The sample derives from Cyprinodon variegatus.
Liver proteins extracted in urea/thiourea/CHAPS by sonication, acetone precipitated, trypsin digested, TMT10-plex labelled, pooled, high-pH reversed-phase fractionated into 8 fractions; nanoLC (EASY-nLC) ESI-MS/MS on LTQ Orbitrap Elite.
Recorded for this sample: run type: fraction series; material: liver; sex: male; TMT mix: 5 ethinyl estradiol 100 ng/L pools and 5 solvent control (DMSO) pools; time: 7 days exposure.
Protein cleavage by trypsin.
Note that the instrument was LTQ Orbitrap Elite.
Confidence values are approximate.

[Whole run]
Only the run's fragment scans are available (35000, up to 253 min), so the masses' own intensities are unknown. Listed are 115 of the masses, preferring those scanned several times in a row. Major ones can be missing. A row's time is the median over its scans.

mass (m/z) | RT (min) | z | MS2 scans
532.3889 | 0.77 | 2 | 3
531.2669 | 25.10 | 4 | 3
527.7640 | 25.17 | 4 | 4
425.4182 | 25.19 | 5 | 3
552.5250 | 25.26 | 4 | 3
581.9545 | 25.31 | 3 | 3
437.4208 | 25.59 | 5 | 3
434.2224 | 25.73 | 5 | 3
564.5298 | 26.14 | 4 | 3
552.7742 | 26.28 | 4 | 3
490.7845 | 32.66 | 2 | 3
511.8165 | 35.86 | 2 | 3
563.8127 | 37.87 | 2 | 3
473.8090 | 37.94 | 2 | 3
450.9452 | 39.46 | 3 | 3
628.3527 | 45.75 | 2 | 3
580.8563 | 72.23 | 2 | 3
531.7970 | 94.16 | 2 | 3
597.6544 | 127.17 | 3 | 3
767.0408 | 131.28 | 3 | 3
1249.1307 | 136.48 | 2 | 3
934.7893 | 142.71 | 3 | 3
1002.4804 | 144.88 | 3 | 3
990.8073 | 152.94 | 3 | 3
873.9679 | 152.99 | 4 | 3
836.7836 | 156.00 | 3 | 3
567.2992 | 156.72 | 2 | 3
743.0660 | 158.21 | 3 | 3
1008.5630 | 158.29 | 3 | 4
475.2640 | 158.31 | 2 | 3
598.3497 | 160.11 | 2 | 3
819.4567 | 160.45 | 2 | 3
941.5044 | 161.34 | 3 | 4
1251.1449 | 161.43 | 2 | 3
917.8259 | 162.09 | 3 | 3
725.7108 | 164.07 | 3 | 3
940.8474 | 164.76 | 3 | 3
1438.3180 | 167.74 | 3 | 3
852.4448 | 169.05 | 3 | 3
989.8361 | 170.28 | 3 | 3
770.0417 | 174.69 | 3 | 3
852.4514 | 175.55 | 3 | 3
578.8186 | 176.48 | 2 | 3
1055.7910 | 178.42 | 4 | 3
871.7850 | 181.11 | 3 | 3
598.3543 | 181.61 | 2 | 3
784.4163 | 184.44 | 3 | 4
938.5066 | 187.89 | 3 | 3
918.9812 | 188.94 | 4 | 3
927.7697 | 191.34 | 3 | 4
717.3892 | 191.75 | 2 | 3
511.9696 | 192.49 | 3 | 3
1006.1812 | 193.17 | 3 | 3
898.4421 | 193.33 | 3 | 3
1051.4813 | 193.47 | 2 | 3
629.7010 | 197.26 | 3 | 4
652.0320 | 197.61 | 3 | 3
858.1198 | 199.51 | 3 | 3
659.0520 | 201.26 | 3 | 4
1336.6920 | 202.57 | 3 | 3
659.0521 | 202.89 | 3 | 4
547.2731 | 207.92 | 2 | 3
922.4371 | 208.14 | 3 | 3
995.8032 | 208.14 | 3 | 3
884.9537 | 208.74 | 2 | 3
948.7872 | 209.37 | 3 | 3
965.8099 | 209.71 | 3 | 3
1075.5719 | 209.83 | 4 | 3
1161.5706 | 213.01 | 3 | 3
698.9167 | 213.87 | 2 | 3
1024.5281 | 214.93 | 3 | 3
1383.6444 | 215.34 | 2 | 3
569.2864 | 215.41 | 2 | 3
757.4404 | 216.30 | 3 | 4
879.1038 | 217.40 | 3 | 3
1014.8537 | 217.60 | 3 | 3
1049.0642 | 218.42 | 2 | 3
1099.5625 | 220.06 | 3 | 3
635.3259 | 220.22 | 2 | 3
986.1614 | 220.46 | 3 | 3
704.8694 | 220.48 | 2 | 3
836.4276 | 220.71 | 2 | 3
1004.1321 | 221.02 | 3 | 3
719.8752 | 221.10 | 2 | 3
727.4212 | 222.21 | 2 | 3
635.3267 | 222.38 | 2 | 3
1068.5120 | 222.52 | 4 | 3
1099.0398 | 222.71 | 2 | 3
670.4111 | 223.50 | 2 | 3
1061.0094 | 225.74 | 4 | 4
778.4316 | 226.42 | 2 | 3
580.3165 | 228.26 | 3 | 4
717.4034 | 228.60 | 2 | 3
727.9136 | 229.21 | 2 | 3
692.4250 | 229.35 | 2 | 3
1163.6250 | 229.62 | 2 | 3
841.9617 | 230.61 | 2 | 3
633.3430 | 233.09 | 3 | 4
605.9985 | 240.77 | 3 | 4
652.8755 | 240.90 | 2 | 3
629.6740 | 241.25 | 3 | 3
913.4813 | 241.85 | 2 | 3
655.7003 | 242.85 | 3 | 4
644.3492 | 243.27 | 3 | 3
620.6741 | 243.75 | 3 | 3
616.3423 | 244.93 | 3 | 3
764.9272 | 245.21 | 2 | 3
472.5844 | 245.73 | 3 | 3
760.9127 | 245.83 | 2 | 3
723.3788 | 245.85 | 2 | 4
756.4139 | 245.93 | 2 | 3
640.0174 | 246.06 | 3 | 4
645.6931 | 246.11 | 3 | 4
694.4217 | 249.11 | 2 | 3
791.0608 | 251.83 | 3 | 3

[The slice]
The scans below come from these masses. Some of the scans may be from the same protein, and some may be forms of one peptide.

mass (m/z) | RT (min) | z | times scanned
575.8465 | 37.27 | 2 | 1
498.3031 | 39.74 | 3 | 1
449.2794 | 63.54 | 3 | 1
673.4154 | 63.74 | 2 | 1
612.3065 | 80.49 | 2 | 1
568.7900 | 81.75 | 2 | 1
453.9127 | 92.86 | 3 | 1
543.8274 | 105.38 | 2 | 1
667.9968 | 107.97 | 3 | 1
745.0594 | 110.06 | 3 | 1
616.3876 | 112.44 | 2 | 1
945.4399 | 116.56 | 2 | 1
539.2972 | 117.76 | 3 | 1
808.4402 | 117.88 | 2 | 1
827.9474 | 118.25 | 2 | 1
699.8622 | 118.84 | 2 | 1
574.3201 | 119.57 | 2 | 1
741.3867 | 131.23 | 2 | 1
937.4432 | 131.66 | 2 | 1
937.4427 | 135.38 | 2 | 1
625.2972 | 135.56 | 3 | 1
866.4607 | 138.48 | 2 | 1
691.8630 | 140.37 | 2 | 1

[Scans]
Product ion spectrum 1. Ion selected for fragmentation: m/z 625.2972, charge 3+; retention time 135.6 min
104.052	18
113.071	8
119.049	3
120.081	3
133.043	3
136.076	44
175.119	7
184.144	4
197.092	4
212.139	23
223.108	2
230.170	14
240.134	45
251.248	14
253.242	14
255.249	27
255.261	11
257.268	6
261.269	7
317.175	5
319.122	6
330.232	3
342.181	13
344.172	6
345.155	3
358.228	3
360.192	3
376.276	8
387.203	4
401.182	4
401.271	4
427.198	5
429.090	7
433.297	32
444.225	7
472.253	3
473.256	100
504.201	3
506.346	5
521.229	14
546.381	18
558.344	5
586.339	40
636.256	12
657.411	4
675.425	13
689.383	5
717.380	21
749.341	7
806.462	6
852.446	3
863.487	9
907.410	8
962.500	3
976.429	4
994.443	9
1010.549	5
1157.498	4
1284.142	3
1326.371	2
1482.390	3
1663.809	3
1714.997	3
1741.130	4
Proposed sequence: [+229.1629]-GADIMYSGTIDC[+57.0215]WR
Probability: 0.55
Other candidates: [+229.1629]-GADIMYSGTLDC[+57.0215]WR, 0.40
I/L variants: identical fragment masses.
Source protein: ADP/ATP translocase (A0A3Q2E0P6)
Fragment assignments (first sequence): 104.052 (imm(M)), 133.043 (imm(C(cam))), 136.076 (imm(Y)), 175.119 (y1), 230.170 (whole tag), 330.232 (a2), 344.172 (y2-NH3), 358.228 (b2), 473.256 (b3), 504.201 (y3-NH3), 521.229 (y3), 558.344 (a4), 586.339 (b4), 636.256 (y4), 689.383 (a5), 717.380 (b5), 749.341 (y5), 907.410 (y7), 976.429 (y8-H2O), 994.443 (y8), 1157.498 (y9)

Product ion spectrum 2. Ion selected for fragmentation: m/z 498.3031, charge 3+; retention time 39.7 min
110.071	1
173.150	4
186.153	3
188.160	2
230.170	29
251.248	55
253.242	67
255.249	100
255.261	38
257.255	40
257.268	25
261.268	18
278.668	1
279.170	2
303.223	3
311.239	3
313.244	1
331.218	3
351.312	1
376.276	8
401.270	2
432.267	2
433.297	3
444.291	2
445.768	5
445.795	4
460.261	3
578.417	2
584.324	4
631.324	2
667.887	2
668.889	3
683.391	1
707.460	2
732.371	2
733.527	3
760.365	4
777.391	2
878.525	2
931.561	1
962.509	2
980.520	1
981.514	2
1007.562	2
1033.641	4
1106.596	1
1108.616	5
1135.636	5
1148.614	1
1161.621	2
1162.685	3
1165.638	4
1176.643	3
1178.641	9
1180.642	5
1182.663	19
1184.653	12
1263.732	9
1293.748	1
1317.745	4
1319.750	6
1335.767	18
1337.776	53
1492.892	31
Proposed sequence: [+229.1629]-TEGNEK[+229.1629]K[+229.1629]
Probability: 0.90
Source protein: Tyrosine 3-monooxygenase/tryptophan 5-monooxygenase activation protein beta (A0A3Q2DUI8)
Fragment assignments: 230.170 (whole tag), 303.223 (a1), 331.218 (b1), 376.276 (y1), 432.267 (a2), 460.261 (b2), 631.324 (b4), 732.371 (a5), 733.527 (y2), 760.365 (b5), 1033.641 (y5), 1162.685 (y6), 1492.892 (parent)

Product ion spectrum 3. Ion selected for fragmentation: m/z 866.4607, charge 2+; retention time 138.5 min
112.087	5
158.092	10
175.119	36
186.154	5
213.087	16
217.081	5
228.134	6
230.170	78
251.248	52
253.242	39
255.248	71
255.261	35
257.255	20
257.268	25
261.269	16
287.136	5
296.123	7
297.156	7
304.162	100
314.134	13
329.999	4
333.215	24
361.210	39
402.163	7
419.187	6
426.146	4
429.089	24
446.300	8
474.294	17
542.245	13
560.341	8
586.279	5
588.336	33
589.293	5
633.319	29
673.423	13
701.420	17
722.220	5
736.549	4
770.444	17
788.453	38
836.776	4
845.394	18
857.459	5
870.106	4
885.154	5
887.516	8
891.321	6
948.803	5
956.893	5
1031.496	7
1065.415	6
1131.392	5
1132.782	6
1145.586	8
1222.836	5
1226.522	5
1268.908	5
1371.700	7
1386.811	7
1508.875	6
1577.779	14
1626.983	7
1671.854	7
Proposed sequence: [+229.1629]-MINLSVPDTIDER
Probability: 0.99
Source protein: Plastin-3 (A0A3Q2G5Y3)
Fragment assignments: 112.087 (imm(R-NH3)), 158.092 (y1-NH3), 175.119 (y1), 213.087 (int. PD), 217.081 (int. DT), 228.134 (int. IN), 230.170 (whole tag), 287.136 (y2-NH3), 296.123 (int. PDT-H2O), 304.162 (y2), 314.134 (int. PDT), 333.215 (a1), 361.210 (b1), 402.163 (y3-NH3), 419.187 (y3), 446.300 (a2), 474.294 (b2), 542.245 (int. PDTID), 560.341 (a3), 588.336 (b3), 633.319 (y5), 673.423 (a4), 701.420 (b4), 770.444 (b5-H2O), 788.453 (b5), 845.394 (y7), 857.459 (parent-H2O++), 887.516 (b6), 1031.496 (y9), 1371.700 (y12)

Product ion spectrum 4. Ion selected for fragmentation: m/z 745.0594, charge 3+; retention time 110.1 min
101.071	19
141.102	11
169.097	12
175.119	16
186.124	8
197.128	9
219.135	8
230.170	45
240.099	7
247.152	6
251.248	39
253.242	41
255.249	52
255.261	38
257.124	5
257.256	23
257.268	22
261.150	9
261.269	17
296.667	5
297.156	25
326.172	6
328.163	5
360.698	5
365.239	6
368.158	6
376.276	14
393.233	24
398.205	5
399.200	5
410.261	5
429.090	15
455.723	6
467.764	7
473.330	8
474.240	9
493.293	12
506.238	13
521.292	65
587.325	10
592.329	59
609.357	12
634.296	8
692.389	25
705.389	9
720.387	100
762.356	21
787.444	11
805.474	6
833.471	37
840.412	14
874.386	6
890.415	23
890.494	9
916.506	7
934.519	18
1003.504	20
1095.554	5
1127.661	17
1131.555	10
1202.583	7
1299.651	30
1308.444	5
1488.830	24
Proposed sequence: [+229.1629]-YQAQLTPAQLQQQAMER
Probability: 0.99
Source protein: Transcription factor A, mitochondrial (A0A3Q2FPI3)
Fragment assignments: 101.071 (imm(Q)), 141.102 (int. PA-CO), 169.097 (int. PA), 175.119 (y1), 230.170 (whole tag), 257.124 (int. QQ), 297.156 (int. PAQ), 328.163 (int. QAQ), 365.239 (a1), 393.233 (b1), 398.205 (int. TPAQ), 493.293 (a2), 506.238 (y4), 521.292 (b2), 592.329 (b3), 634.296 (y5), 692.389 (a4), 720.387 (b4), 762.356 (y6), 805.474 (a5), 833.471 (b5), 890.415 (y7), 916.506 (b6-H2O), 934.519 (b6), 1003.504 (y8), 1131.555 (y9), 1202.583 (y10), 1299.651 (y11)

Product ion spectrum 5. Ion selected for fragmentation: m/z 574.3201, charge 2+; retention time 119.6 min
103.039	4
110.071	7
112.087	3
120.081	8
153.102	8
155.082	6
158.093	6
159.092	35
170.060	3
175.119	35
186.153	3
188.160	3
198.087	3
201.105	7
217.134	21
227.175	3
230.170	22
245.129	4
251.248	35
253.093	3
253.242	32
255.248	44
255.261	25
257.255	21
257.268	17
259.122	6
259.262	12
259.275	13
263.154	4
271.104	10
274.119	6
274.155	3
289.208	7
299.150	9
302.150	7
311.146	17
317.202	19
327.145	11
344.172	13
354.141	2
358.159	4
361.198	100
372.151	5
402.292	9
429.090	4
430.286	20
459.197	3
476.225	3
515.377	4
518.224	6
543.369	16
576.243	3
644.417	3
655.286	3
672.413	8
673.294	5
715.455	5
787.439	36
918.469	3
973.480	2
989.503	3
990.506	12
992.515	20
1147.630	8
Proposed sequence: [+229.1629]-SLLEDWR
Probability: 0.99
Source protein: Transcription factor A, mitochondrial (A0A3Q2FPI3)
Fragment assignments: 112.087 (imm(R-NH3)), 158.093 (y1-NH3), 159.092 (imm(W)), 175.119 (y1), 227.175 (int. LL), 230.170 (whole tag), 289.208 (a1), 317.202 (b1), 344.172 (y2-NH3), 358.159 (int. LED), 361.198 (y2), 402.292 (a2), 430.286 (b2), 459.197 (y3-NH3), 476.225 (y3), 515.377 (a3), 543.369 (b3), 644.417 (a4), 672.413 (b4), 787.439 (b5), 1147.630 (parent)

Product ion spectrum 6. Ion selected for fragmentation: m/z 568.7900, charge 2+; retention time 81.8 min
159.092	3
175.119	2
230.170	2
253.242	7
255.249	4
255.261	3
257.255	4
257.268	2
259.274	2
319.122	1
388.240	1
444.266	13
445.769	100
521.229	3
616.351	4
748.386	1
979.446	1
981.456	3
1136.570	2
Proposed sequence: [+229.1629]-GTIDC[+57.0215]WR
Probability: 0.25
Other candidates: [+229.1629]-GTLDC[+57.0215]WR, 0.10
I/L variants: identical fragment masses.
Source protein: ADP/ATP translocase (A0A3Q2E0P6), if the peptide is right
Fragment assignments (first sequence): 159.092 (imm(W)), 175.119 (y1), 230.170 (whole tag), 388.240 (b2), 521.229 (y3), 616.351 (b4), 1136.570 (parent)

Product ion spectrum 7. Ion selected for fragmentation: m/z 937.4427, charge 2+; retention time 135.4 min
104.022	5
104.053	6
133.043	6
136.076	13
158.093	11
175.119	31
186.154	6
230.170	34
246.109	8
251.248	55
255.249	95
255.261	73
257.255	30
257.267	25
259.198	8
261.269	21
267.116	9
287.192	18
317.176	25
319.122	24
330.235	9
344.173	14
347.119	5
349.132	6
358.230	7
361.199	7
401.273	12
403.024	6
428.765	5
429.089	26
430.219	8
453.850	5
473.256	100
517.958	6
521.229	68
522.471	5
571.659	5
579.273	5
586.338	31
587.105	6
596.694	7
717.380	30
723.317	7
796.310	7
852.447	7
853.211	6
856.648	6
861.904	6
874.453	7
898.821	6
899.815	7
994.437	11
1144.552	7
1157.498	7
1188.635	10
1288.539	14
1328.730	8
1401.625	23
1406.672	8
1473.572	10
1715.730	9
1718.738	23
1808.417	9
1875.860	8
Proposed sequence: [+229.1629]-GADIMYSGTIDC[+57.0215]WR
Probability: 0.55
Other candidates: [+229.1629]-GADIMYSGTLDC[+57.0215]WR, 0.40
I/L variants: identical fragment masses.
Source protein: ADP/ATP translocase (A0A3Q2E0P6)
Fragment assignments (first sequence): 104.053 (imm(M)), 133.043 (imm(C(cam))), 136.076 (imm(Y)), 158.093 (y1-NH3), 175.119 (y1), 230.170 (whole tag), 246.109 (int. SGT), 259.198 (a1), 287.192 (b1), 330.235 (a2), 344.173 (y2-NH3), 358.230 (b2), 361.199 (y2), 473.256 (b3), 521.229 (y3), 586.338 (b4), 717.380 (b5), 994.437 (y8), 1157.498 (y9), 1288.539 (y10), 1401.625 (y11)

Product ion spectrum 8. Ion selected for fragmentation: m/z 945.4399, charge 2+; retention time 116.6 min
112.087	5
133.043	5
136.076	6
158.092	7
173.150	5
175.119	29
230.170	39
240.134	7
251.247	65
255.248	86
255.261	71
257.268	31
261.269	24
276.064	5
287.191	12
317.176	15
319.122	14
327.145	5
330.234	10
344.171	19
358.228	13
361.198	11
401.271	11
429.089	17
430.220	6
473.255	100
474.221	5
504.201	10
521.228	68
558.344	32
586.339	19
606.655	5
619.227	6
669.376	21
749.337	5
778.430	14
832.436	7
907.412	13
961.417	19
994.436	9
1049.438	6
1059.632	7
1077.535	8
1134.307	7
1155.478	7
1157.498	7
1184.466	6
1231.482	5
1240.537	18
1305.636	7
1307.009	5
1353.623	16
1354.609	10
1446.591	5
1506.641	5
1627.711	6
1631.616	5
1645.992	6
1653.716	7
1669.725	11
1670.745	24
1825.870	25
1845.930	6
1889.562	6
Proposed sequence: [+229.1629]-GADIM[+15.9949]YSGTIDC[+57.0215]WR
Probability: 0.55
Other candidates: [+229.1629]-GADIM[+15.9949]YSGTLDC[+57.0215]WR, 0.40
I/L variants: identical fragment masses.
Source protein: ADP/ATP translocase (A0A3Q2E0P6)
Fragment assignments (first sequence): 112.087 (imm(R-NH3)), 133.043 (imm(C(cam))), 136.076 (imm(Y)), 158.092 (y1-NH3), 175.119 (y1), 230.170 (whole tag), 287.191 (b1), 330.234 (a2), 344.171 (y2-NH3), 358.228 (b2), 361.198 (y2), 473.255 (b3), 504.201 (y3-NH3), 521.228 (y3), 558.344 (a4), 586.339 (b4), 619.227 (y4-NH3), 669.376 (b5-CH4SO), 749.337 (y5), 832.436 (b6-CH4SO), 907.412 (y7), 994.436 (y8), 1077.535 (b9-CH4SO), 1157.498 (y9), 1240.537 (y10-CH4SO), 1353.623 (y11-CH4SO)

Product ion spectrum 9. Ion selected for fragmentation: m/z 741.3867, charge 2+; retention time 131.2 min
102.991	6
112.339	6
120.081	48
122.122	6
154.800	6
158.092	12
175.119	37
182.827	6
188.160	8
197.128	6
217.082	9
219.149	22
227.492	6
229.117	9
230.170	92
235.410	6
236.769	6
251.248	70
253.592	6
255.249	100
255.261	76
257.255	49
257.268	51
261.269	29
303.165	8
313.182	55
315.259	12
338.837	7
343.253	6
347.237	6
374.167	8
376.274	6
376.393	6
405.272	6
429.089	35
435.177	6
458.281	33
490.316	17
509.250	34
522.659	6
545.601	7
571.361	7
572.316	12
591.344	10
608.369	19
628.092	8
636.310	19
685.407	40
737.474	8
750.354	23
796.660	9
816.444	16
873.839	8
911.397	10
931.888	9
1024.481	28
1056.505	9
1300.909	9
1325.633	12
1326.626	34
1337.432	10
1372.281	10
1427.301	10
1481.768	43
Proposed sequence: [+229.1629]-IDINMAGFSER
Probability: 0.90
Source protein: Plastin-3 (A0A3Q2G5Y3)
Fragment assignments: 120.081 (imm(F)), 158.092 (y1-NH3), 175.119 (y1), 230.170 (whole tag), 315.259 (a1), 343.253 (b1), 374.167 (y3-NH3), 458.281 (b2), 571.361 (b3), 685.407 (b4), 816.444 (b5), 911.397 (y8), 1024.481 (y9)

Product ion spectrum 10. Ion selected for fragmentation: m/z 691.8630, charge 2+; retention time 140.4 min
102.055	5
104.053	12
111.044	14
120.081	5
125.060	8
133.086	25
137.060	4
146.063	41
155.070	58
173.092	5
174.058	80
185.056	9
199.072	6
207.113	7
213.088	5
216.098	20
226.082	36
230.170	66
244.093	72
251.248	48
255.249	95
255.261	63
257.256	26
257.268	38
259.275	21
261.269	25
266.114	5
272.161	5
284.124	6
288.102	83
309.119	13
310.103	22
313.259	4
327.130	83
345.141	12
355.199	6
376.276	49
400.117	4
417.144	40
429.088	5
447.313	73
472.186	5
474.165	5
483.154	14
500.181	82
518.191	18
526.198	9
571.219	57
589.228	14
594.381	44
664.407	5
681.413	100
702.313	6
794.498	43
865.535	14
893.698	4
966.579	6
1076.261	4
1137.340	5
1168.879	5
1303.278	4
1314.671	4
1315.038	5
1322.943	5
Proposed sequence: [+42.0106]-MNETAISFAK[+229.1629]
Probability: 0.99
Source protein: ADP/ATP translocase (A0A3Q2E0P6)
Fragment assignments: 102.055 (imm(E)), 104.053 (imm(M)), 120.081 (imm(F)), 146.063 (a1), 173.092 (int. TA), 174.058 (b1), 216.098 (int. NE-CO), 226.082 (int. NE-H2O), 230.170 (whole tag), 244.093 (int. NE), 272.161 (int. AIS), 288.102 (b2), 327.130 (int. NET-H2O), 345.141 (int. NET), 376.276 (y1), 400.117 (b3-NH3), 417.144 (b3), 447.313 (y2), 500.181 (b4-H2O), 518.191 (b4), 571.219 (b5-H2O), 589.228 (b5), 594.381 (y3), 681.413 (y4), 702.313 (b6), 794.498 (y5), 865.535 (y6), 966.579 (y7)

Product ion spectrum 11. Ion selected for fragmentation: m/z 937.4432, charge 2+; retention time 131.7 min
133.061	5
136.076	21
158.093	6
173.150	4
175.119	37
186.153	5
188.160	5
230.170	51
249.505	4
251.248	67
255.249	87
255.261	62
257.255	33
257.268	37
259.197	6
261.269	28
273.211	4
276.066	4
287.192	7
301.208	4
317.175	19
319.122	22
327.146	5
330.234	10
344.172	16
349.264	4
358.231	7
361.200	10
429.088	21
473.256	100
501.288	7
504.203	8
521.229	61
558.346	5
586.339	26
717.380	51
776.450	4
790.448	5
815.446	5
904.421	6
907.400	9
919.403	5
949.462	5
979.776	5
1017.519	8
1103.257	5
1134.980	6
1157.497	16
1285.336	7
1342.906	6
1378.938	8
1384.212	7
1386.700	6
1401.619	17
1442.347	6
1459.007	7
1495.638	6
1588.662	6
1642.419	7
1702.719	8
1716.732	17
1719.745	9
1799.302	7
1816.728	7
Proposed sequence: [+229.1629]-GADIMYSGTIDC[+57.0215]WR
Probability: 0.55
Other candidates: [+229.1629]-GADIMYSGTLDC[+57.0215]WR, 0.40
I/L variants: identical fragment masses.
Source protein: ADP/ATP translocase (A0A3Q2E0P6)
Fragment assignments (first sequence): 136.076 (imm(Y)), 158.093 (y1-NH3), 175.119 (y1), 230.170 (whole tag), 259.197 (a1), 287.192 (b1), 330.234 (a2), 344.172 (y2-NH3), 358.231 (b2), 361.200 (y2), 473.256 (b3), 504.203 (y3-NH3), 521.229 (y3), 558.346 (a4), 586.339 (b4), 717.380 (b5), 907.400 (y7), 949.462 (b7-H2O), 1157.497 (y9), 1401.619 (y11)

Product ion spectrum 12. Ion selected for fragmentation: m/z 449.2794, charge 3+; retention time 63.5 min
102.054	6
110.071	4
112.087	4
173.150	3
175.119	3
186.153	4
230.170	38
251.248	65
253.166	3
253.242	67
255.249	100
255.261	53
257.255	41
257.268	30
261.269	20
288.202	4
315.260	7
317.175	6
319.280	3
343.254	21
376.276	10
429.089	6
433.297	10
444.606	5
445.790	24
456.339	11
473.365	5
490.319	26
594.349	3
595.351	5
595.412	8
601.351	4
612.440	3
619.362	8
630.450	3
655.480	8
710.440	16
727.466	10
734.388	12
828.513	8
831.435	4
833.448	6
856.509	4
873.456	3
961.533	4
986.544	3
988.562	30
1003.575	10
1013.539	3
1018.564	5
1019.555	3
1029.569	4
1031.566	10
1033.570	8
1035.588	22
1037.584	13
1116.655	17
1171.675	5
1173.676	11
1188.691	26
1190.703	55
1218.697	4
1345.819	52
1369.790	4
Proposed sequence: [+229.1629]-ILRDEGGK[+229.1629]
Probability: 0.99
Source protein: ADP/ATP translocase (A0A3Q2E0P6)
Fragment assignments: 102.054 (imm(E)), 112.087 (imm(R-NH3)), 230.170 (whole tag), 315.260 (a1), 343.254 (b1), 376.276 (y1), 433.297 (y2), 456.339 (b2), 490.319 (y3), 595.412 (b3-NH3), 601.351 (y4-H2O), 612.440 (b3), 619.362 (y4), 710.440 (b4-NH3), 727.466 (b4), 734.388 (y5), 828.513 (a5), 856.509 (b5), 873.456 (y6-NH3), 986.544 (y7-NH3), 1003.575 (y7), 1345.819 (parent)

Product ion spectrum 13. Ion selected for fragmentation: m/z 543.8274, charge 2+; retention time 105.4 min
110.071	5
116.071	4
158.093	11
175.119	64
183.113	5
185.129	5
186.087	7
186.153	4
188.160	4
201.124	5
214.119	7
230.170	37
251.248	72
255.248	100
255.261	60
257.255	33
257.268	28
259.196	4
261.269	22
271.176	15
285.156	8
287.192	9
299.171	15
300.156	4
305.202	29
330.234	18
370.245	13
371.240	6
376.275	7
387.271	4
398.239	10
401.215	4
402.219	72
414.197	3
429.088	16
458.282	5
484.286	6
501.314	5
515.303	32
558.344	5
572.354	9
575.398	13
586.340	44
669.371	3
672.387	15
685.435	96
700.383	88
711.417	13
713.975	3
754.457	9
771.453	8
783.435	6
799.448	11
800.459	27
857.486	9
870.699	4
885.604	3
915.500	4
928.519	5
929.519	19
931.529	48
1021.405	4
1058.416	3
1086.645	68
Proposed sequence: [+229.1629]-GN[+0.9840]LANVIR
Probability: 0.99
Source protein: ADP/ATP translocase (A0A3Q2E0P6)
Fragment assignments: 158.093 (y1-NH3), 175.119 (y1), 185.129 (int. LA), 186.087 (int. AN), 214.119 (int. NV), 230.170 (whole tag), 259.196 (a1), 271.176 (y2-NH3), 285.156 (int. ANV), 287.192 (b1), 299.171 (int. LAN), 300.156 (int. N[+0.9840]LA), 370.245 (y3-NH3), 387.271 (y3), 398.239 (int. LANV), 402.219 (b2), 414.197 (int. N[+0.9840]LAN), 484.286 (y4-NH3), 501.314 (y4), 515.303 (b3), 558.344 (a4), 572.354 (y5), 586.340 (b4), 672.387 (a5), 685.435 (y6), 700.383 (b5), 771.453 (a6), 783.435 (y7-NH3), 799.448 (b6), 800.459 (y7), 1086.645 (parent)

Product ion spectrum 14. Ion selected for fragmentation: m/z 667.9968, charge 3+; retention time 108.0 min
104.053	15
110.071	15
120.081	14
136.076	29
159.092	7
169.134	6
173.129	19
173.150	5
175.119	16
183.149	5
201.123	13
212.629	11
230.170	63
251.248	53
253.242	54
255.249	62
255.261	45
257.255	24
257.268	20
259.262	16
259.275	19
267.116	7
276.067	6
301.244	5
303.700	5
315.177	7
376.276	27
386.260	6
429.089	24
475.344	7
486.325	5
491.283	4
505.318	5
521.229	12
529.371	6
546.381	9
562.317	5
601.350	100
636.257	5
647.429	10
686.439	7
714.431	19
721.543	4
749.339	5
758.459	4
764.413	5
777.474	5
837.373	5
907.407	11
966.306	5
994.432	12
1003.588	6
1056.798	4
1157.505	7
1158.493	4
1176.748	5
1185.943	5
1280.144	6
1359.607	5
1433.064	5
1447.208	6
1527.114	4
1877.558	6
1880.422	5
Proposed sequence: K[+229.1629]GADIMYSGTIDC[+57.0215]WR
Probability: 0.70
Other candidates: K[+229.1629]GADIMYSGTLDC[+57.0215]WR, 0.25
I/L variants: identical fragment masses.
Source protein: ADP/ATP translocase (A0A3Q2E0P6)
Fragment assignments (first sequence): 104.053 (imm(M)), 136.076 (imm(Y)), 159.092 (imm(W)), 175.119 (y1), 230.170 (whole tag), 486.325 (b3), 521.229 (y3), 601.350 (b4), 636.257 (y4), 686.439 (a5), 714.431 (b5), 749.339 (y5), 907.407 (y7), 994.432 (y8), 1157.505 (y9)

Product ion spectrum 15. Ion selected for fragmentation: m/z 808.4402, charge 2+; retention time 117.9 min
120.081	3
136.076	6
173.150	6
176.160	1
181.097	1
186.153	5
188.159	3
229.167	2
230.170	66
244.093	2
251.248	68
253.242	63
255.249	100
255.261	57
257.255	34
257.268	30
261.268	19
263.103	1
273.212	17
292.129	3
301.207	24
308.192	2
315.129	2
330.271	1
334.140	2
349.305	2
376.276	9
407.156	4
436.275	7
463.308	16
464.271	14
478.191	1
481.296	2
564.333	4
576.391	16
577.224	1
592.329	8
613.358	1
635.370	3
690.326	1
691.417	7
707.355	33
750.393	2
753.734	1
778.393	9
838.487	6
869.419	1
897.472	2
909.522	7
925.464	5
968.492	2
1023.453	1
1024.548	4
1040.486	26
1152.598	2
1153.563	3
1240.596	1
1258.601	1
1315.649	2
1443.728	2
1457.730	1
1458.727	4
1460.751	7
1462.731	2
Proposed sequence: [+229.1629]-AYQDAFDISK[+229.1629]
Probability: 0.99
Source protein: Tyrosine 3-monooxygenase/tryptophan 5-monooxygenase activation protein beta (A0A3Q2DUI8)
Fragment assignments: 120.081 (imm(F)), 136.076 (imm(Y)), 230.170 (whole tag), 273.212 (a1), 301.207 (b1), 315.129 (int. QDA), 334.140 (int. DAF), 376.276 (y1), 407.156 (int. YQD), 436.275 (a2), 463.308 (y2), 464.271 (b2), 478.191 (int. YQDA), 564.333 (a3), 576.391 (y3), 592.329 (b3), 690.326 (b4-NH3), 691.417 (y4), 707.355 (b4), 750.393 (a5), 778.393 (b5), 838.487 (y5), 909.522 (y6), 925.464 (b6), 1023.453 (b7-NH3), 1024.548 (y7), 1040.486 (b7), 1153.563 (b8), 1240.596 (b9)

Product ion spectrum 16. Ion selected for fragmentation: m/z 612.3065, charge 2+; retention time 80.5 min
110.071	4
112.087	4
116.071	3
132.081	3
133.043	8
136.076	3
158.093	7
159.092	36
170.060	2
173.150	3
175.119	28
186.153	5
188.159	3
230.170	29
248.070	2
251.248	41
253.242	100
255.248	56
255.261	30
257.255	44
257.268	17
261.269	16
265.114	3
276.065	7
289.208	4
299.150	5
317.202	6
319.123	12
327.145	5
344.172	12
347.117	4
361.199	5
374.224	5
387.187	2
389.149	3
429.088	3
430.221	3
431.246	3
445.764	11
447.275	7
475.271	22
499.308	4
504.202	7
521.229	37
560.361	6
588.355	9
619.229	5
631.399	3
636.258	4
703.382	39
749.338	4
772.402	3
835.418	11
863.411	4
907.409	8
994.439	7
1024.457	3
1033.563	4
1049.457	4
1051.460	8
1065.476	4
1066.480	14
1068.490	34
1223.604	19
Proposed sequence: [+229.1629]-SGTIDC[+57.0215]WR
Probability: 0.70
Other candidates: [+229.1629]-SGTLDC[+57.0215]WR, 0.25
I/L variants: identical fragment masses.
Source protein: ADP/ATP translocase (A0A3Q2E0P6)
Fragment assignments (first sequence): 112.087 (imm(R-NH3)), 133.043 (imm(C(cam))), 158.093 (y1-NH3), 159.092 (imm(W)), 175.119 (y1), 230.170 (whole tag), 289.208 (a1), 317.202 (b1), 344.172 (y2-NH3), 361.199 (y2), 374.224 (b2), 387.187 (int. GTID), 389.149 (int. IDC[+57.0215]), 447.275 (a3), 475.271 (b3), 504.202 (y3-NH3), 521.229 (y3), 560.361 (a4), 588.355 (b4), 619.229 (y4-NH3), 636.258 (y4), 703.382 (b5), 749.338 (y5), 835.418 (a6), 863.411 (b6), 907.409 (y7), 1223.604 (parent)

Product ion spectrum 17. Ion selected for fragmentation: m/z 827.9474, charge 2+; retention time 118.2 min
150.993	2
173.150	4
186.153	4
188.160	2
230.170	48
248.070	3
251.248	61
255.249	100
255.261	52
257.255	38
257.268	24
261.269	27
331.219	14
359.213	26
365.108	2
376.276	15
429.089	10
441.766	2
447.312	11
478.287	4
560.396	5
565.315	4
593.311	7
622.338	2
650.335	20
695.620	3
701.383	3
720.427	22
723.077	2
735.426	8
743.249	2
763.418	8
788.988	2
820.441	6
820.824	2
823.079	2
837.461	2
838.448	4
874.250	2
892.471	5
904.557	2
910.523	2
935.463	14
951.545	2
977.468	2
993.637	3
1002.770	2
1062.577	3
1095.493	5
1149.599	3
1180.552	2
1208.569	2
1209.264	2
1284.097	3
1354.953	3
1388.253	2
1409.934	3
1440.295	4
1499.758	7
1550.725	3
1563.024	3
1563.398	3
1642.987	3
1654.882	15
Proposed sequence: [+229.1629]-EFSGLGN[+0.9840]C[+57.0215]LAK[+229.1629]
Probability: 0.99
Source protein: a variant or close relative of ADP/ATP translocase (A0A3Q2E0P6)
Fragment assignments: 230.170 (whole tag), 331.219 (a1), 359.213 (b1), 376.276 (y1), 447.312 (y2), 478.287 (a2), 560.396 (y3), 565.315 (a3), 593.311 (b3), 622.338 (a4), 650.335 (b4), 720.427 (y4), 735.426 (a5), 763.418 (b5), 820.441 (b6), 892.471 (y6), 935.463 (b7), 1062.577 (y8), 1095.493 (b8), 1149.599 (y9), 1208.569 (b9), 1654.882 (parent)

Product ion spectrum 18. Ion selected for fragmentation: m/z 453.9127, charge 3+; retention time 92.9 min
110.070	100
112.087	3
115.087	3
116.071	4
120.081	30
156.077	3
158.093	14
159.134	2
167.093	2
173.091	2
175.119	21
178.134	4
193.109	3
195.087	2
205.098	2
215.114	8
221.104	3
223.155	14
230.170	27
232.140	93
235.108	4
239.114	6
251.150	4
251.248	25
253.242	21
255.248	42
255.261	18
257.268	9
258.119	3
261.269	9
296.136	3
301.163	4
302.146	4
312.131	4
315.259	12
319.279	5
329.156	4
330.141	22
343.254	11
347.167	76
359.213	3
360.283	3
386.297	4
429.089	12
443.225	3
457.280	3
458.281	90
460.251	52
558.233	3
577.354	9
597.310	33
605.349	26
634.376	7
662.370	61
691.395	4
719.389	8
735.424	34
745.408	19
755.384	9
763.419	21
Proposed sequence: [+229.1629]-IDFGTHIN[+0.9840]GR
Probability: 0.99
Source protein: Methionine aminopeptidase 2 (METAP2, A0A3Q2FXX8)
Fragment assignments: 110.070 (imm(H)), 112.087 (imm(R-NH3)), 120.081 (imm(F)), 158.093 (y1-NH3), 175.119 (y1), 205.098 (int. FG), 215.114 (y2-NH3), 221.104 (int. TH-H2O), 223.155 (int. HI-CO), 230.170 (whole tag), 232.140 (y2), 239.114 (int. TH), 251.150 (int. HI), 296.136 (int. GTH), 315.259 (a1), 329.156 (y3-H2O), 330.141 (y3-NH3), 343.254 (b1), 347.167 (y3), 443.225 (y4-NH3), 458.281 (b2), 460.251 (y4), 577.354 (a3), 597.310 (y5), 605.349 (b3), 634.376 (a4), 662.370 (b4), 735.424 (a5), 745.408 (b5-H2O), 755.384 (y7), 763.419 (b5)

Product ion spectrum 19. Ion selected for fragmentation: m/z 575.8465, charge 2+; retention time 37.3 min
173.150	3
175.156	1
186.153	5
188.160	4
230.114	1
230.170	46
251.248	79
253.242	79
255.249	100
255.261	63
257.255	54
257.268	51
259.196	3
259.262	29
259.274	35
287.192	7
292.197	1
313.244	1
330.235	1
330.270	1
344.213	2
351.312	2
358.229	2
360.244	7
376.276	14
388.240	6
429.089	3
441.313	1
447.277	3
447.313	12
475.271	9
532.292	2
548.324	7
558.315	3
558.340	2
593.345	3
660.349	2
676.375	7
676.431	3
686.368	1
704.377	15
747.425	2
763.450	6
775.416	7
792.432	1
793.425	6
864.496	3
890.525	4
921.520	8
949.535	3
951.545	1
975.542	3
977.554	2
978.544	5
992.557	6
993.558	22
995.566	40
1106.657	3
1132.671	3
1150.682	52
Proposed sequence: [+229.1629]-GTSTQAK[+229.1629]
Probability: 0.50
Source protein: Transcription factor A, mitochondrial (A0A3Q2FPI3), if the peptide is right
Fragment assignments: 230.170 (whole tag), 259.196 (a1), 287.192 (b1), 360.244 (a2), 376.276 (y1), 388.240 (b2), 447.277 (a3), 447.313 (y2), 475.271 (b3), 558.340 (y3-NH3), 686.368 (b5-H2O), 704.377 (b5), 747.425 (a6), 763.450 (y5), 775.416 (b6), 864.496 (y6), 1150.682 (parent)

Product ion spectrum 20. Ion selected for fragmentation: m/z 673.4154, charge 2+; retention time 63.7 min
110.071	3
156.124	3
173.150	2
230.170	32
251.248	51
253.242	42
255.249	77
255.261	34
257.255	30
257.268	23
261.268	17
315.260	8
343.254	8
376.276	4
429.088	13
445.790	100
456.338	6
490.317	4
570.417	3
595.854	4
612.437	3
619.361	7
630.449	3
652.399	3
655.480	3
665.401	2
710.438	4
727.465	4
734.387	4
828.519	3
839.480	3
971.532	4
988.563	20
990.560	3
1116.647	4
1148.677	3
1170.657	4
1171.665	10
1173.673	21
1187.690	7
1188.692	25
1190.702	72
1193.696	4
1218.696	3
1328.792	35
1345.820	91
The same neutral mass as scan 12, in a different charge state and at about the same time. Recurring here: scan 12's b1, b2, b3, b4, y1, y3, y4 and y5.
Proposed sequence: [+229.1629]-ILRDEGGK[+229.1629]
Probability: 0.90
Source protein: ADP/ATP translocase (A0A3Q2E0P6)
Fragment assignments: 230.170 (whole tag), 315.260 (a1), 343.254 (b1), 376.276 (y1), 456.338 (b2), 490.317 (y3), 612.437 (b3), 619.361 (y4), 710.438 (b4-NH3), 727.465 (b4), 734.387 (y5), 839.480 (b5-NH3), 1345.820 (parent)

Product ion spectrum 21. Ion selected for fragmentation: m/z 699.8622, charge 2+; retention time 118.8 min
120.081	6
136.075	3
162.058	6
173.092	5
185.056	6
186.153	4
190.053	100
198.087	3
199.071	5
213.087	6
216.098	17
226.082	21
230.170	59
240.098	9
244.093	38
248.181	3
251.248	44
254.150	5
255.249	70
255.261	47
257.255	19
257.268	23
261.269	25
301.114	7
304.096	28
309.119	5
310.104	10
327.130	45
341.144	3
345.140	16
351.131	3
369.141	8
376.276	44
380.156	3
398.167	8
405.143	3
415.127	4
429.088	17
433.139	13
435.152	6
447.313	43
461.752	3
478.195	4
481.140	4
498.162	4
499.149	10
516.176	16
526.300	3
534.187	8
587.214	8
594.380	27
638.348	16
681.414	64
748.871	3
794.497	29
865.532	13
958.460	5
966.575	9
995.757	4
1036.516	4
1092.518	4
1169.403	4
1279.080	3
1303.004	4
Relative to scan 10, this peptide measures about 16.00 Da heavier. The peaks in common include scan 10's y1, y2, y3, y4, y5, y6 and y7. Shifted by that mass: that scan's b1 to 190.053, b2 to 304.096, b3 to 433.139, b4 to 534.187.
Proposed sequence: [+42.0106]-M[+15.9949]NETAISFAK[+229.1629]
Probability: 0.99
Source protein: ADP/ATP translocase (A0A3Q2E0P6)
Fragment assignments: 120.081 (imm(F)), 162.058 (a1), 173.092 (int. TA), 190.053 (b1), 216.098 (int. NE-CO), 226.082 (int. NE-H2O), 230.170 (whole tag), 240.098 (b2-CH4SO), 244.093 (int. NE), 304.096 (b2), 327.130 (int. NET-H2O), 345.140 (int. NET), 369.141 (b3-CH4SO), 376.276 (y1), 405.143 (a3), 415.127 (b3-H2O), 433.139 (b3), 447.313 (y2), 516.176 (b4-H2O), 534.187 (b4), 587.214 (b5-H2O), 594.380 (y3), 681.414 (y4), 794.497 (y5), 865.532 (y6), 966.575 (y7)

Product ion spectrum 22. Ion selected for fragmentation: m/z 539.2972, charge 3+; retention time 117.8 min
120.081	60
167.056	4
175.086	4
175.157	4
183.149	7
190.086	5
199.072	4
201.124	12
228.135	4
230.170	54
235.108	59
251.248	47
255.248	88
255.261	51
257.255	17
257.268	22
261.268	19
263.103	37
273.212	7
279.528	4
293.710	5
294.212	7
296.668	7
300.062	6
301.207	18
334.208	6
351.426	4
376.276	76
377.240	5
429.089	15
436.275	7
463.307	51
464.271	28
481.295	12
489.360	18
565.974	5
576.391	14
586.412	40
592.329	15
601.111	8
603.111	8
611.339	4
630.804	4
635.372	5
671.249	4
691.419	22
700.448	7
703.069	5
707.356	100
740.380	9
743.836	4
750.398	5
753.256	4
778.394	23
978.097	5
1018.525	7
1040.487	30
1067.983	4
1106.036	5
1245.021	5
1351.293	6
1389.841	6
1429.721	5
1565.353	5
Same neutral mass as scan 15, in a different charge state and at about the same time. Shared peaks include scan 15's b3, b4, b5, b7, y1, y2, y3 and y4.
Proposed sequence: [+229.1629]-AYQDAFDISK[+229.1629]
Probability: 0.99
Source protein: Tyrosine 3-monooxygenase/tryptophan 5-monooxygenase activation protein beta (A0A3Q2DUI8)
Fragment assignments: 120.081 (imm(F)), 230.170 (whole tag), 273.212 (a1), 301.207 (b1), 376.276 (y1), 436.275 (a2), 463.307 (y2), 464.271 (b2), 576.391 (y3), 592.329 (b3), 691.419 (y4), 707.356 (b4), 750.398 (a5), 778.394 (b5), 1040.487 (b7)

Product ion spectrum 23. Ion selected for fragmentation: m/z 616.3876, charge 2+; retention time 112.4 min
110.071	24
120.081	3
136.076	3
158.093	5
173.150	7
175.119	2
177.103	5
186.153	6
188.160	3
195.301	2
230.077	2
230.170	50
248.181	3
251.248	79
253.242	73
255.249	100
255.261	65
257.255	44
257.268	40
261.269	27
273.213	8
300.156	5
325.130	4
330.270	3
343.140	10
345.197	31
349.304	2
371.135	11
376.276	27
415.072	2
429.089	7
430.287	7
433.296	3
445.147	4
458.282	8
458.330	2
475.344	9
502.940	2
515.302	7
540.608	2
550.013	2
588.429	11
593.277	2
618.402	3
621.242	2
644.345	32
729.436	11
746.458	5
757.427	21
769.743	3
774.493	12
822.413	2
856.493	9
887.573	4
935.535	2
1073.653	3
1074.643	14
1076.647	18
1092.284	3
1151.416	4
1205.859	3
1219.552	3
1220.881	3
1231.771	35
Proposed sequence: [+229.1629]-DLGELVK[+229.1629]
Probability: 0.70
Source protein: Glutaredoxin-related protein 5, mitochondrial (A0A3Q2DL18), if the peptide is right
Fragment assignments: 230.170 (whole tag), 345.197 (b1), 376.276 (y1), 430.287 (a2), 458.282 (b2), 475.344 (y2), 515.302 (b3), 588.429 (y3), 644.345 (b4), 729.436 (a5), 757.427 (b5), 774.493 (y5), 856.493 (b6), 887.573 (y6), 1231.771 (parent)

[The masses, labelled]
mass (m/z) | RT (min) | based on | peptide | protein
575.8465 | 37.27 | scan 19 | [+229.1629]-GTSTQAK[+229.1629] (uncertain) | Transcription factor A, mitochondrial (A0A3Q2FPI3), if the peptide is right
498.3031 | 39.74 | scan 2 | [+229.1629]-TEGNEK[+229.1629]K[+229.1629] | Tyrosine 3-monooxygenase/tryptophan 5-monooxygenase activation protein beta (A0A3Q2DUI8)
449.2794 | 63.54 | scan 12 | [+229.1629]-ILRDEGGK[+229.1629] | ADP/ATP translocase (A0A3Q2E0P6)
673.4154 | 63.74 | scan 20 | [+229.1629]-ILRDEGGK[+229.1629] | ADP/ATP translocase (A0A3Q2E0P6)
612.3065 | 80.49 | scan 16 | [+229.1629]-SGTIDC[+57.0215]WR (I or L uncertain) | ADP/ATP translocase (A0A3Q2E0P6)
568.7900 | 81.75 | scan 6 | [+229.1629]-GTIDC[+57.0215]WR (only a guess) | ADP/ATP translocase (A0A3Q2E0P6), if the peptide is right
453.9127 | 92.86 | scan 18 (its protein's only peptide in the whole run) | [+229.1629]-IDFGTHIN[+0.9840]GR | METAP2 (rests on one peptide)
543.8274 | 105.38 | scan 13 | [+229.1629]-GN[+0.9840]LANVIR | ADP/ATP translocase (A0A3Q2E0P6)
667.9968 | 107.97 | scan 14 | K[+229.1629]GADIMYSGTIDC[+57.0215]WR (I or L uncertain) | ADP/ATP translocase (A0A3Q2E0P6)
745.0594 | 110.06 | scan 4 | [+229.1629]-YQAQLTPAQLQQQAMER | Transcription factor A, mitochondrial (A0A3Q2FPI3)
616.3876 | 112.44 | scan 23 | [+229.1629]-DLGELVK[+229.1629] (uncertain) | Glutaredoxin-related protein 5, mitochondrial (A0A3Q2DL18), if the peptide is right
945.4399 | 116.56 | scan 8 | [+229.1629]-GADIM[+15.9949]YSGTIDC[+57.0215]WR (I or L uncertain) | ADP/ATP translocase (A0A3Q2E0P6)
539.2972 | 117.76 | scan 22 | [+229.1629]-AYQDAFDISK[+229.1629] | Tyrosine 3-monooxygenase/tryptophan 5-monooxygenase activation protein beta (A0A3Q2DUI8)
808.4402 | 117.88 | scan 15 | [+229.1629]-AYQDAFDISK[+229.1629] | Tyrosine 3-monooxygenase/tryptophan 5-monooxygenase activation protein beta (A0A3Q2DUI8)
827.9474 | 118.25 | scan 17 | [+229.1629]-EFSGLGN[+0.9840]C[+57.0215]LAK[+229.1629] | a variant or close relative of ADP/ATP translocase (A0A3Q2E0P6)
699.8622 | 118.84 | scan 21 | [+42.0106]-M[+15.9949]NETAISFAK[+229.1629] | ADP/ATP translocase (A0A3Q2E0P6)
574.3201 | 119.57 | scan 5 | [+229.1629]-SLLEDWR | Transcription factor A, mitochondrial (A0A3Q2FPI3)
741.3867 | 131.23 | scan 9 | [+229.1629]-IDINMAGFSER | Plastin-3 (A0A3Q2G5Y3)
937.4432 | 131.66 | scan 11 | [+229.1629]-GADIMYSGTIDC[+57.0215]WR (I or L uncertain) | ADP/ATP translocase (A0A3Q2E0P6)
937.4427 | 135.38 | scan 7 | [+229.1629]-GADIMYSGTIDC[+57.0215]WR (I or L uncertain) | ADP/ATP translocase (A0A3Q2E0P6)
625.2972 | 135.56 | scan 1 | [+229.1629]-GADIMYSGTIDC[+57.0215]WR (I or L uncertain) | ADP/ATP translocase (A0A3Q2E0P6)
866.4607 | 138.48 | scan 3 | [+229.1629]-MINLSVPDTIDER | Plastin-3 (A0A3Q2G5Y3)
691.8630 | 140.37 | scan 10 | [+42.0106]-MNETAISFAK[+229.1629] | ADP/ATP translocase (A0A3Q2E0P6)

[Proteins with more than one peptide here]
- Scans 1, 7, 8, 10, 11, 12, 13, 14, 16, 17, 20 and 21: 7 peptides of ADP/ATP translocase (A0A3Q2E0P6) or of its close relatives. Scan 6 may belong here too.
- Scans 2, 15 and 22: 2 peptides of Tyrosine 3-monooxygenase/tryptophan 5-monooxygenase activation protein beta (A0A3Q2DUI8). These scans cover residues 69-75 and 148-157 of its 244 residues.
- Scans 3 and 9: 2 peptides of Plastin-3 (A0A3Q2G5Y3). These scans cover residues 161-173 and 313-323 of its 622 residues.
- Scans 4 and 5: 2 peptides of Transcription factor A, mitochondrial (A0A3Q2FPI3). These scans cover residues 88-104 and 155-161 of its 253 residues. Scan 19 may belong here too.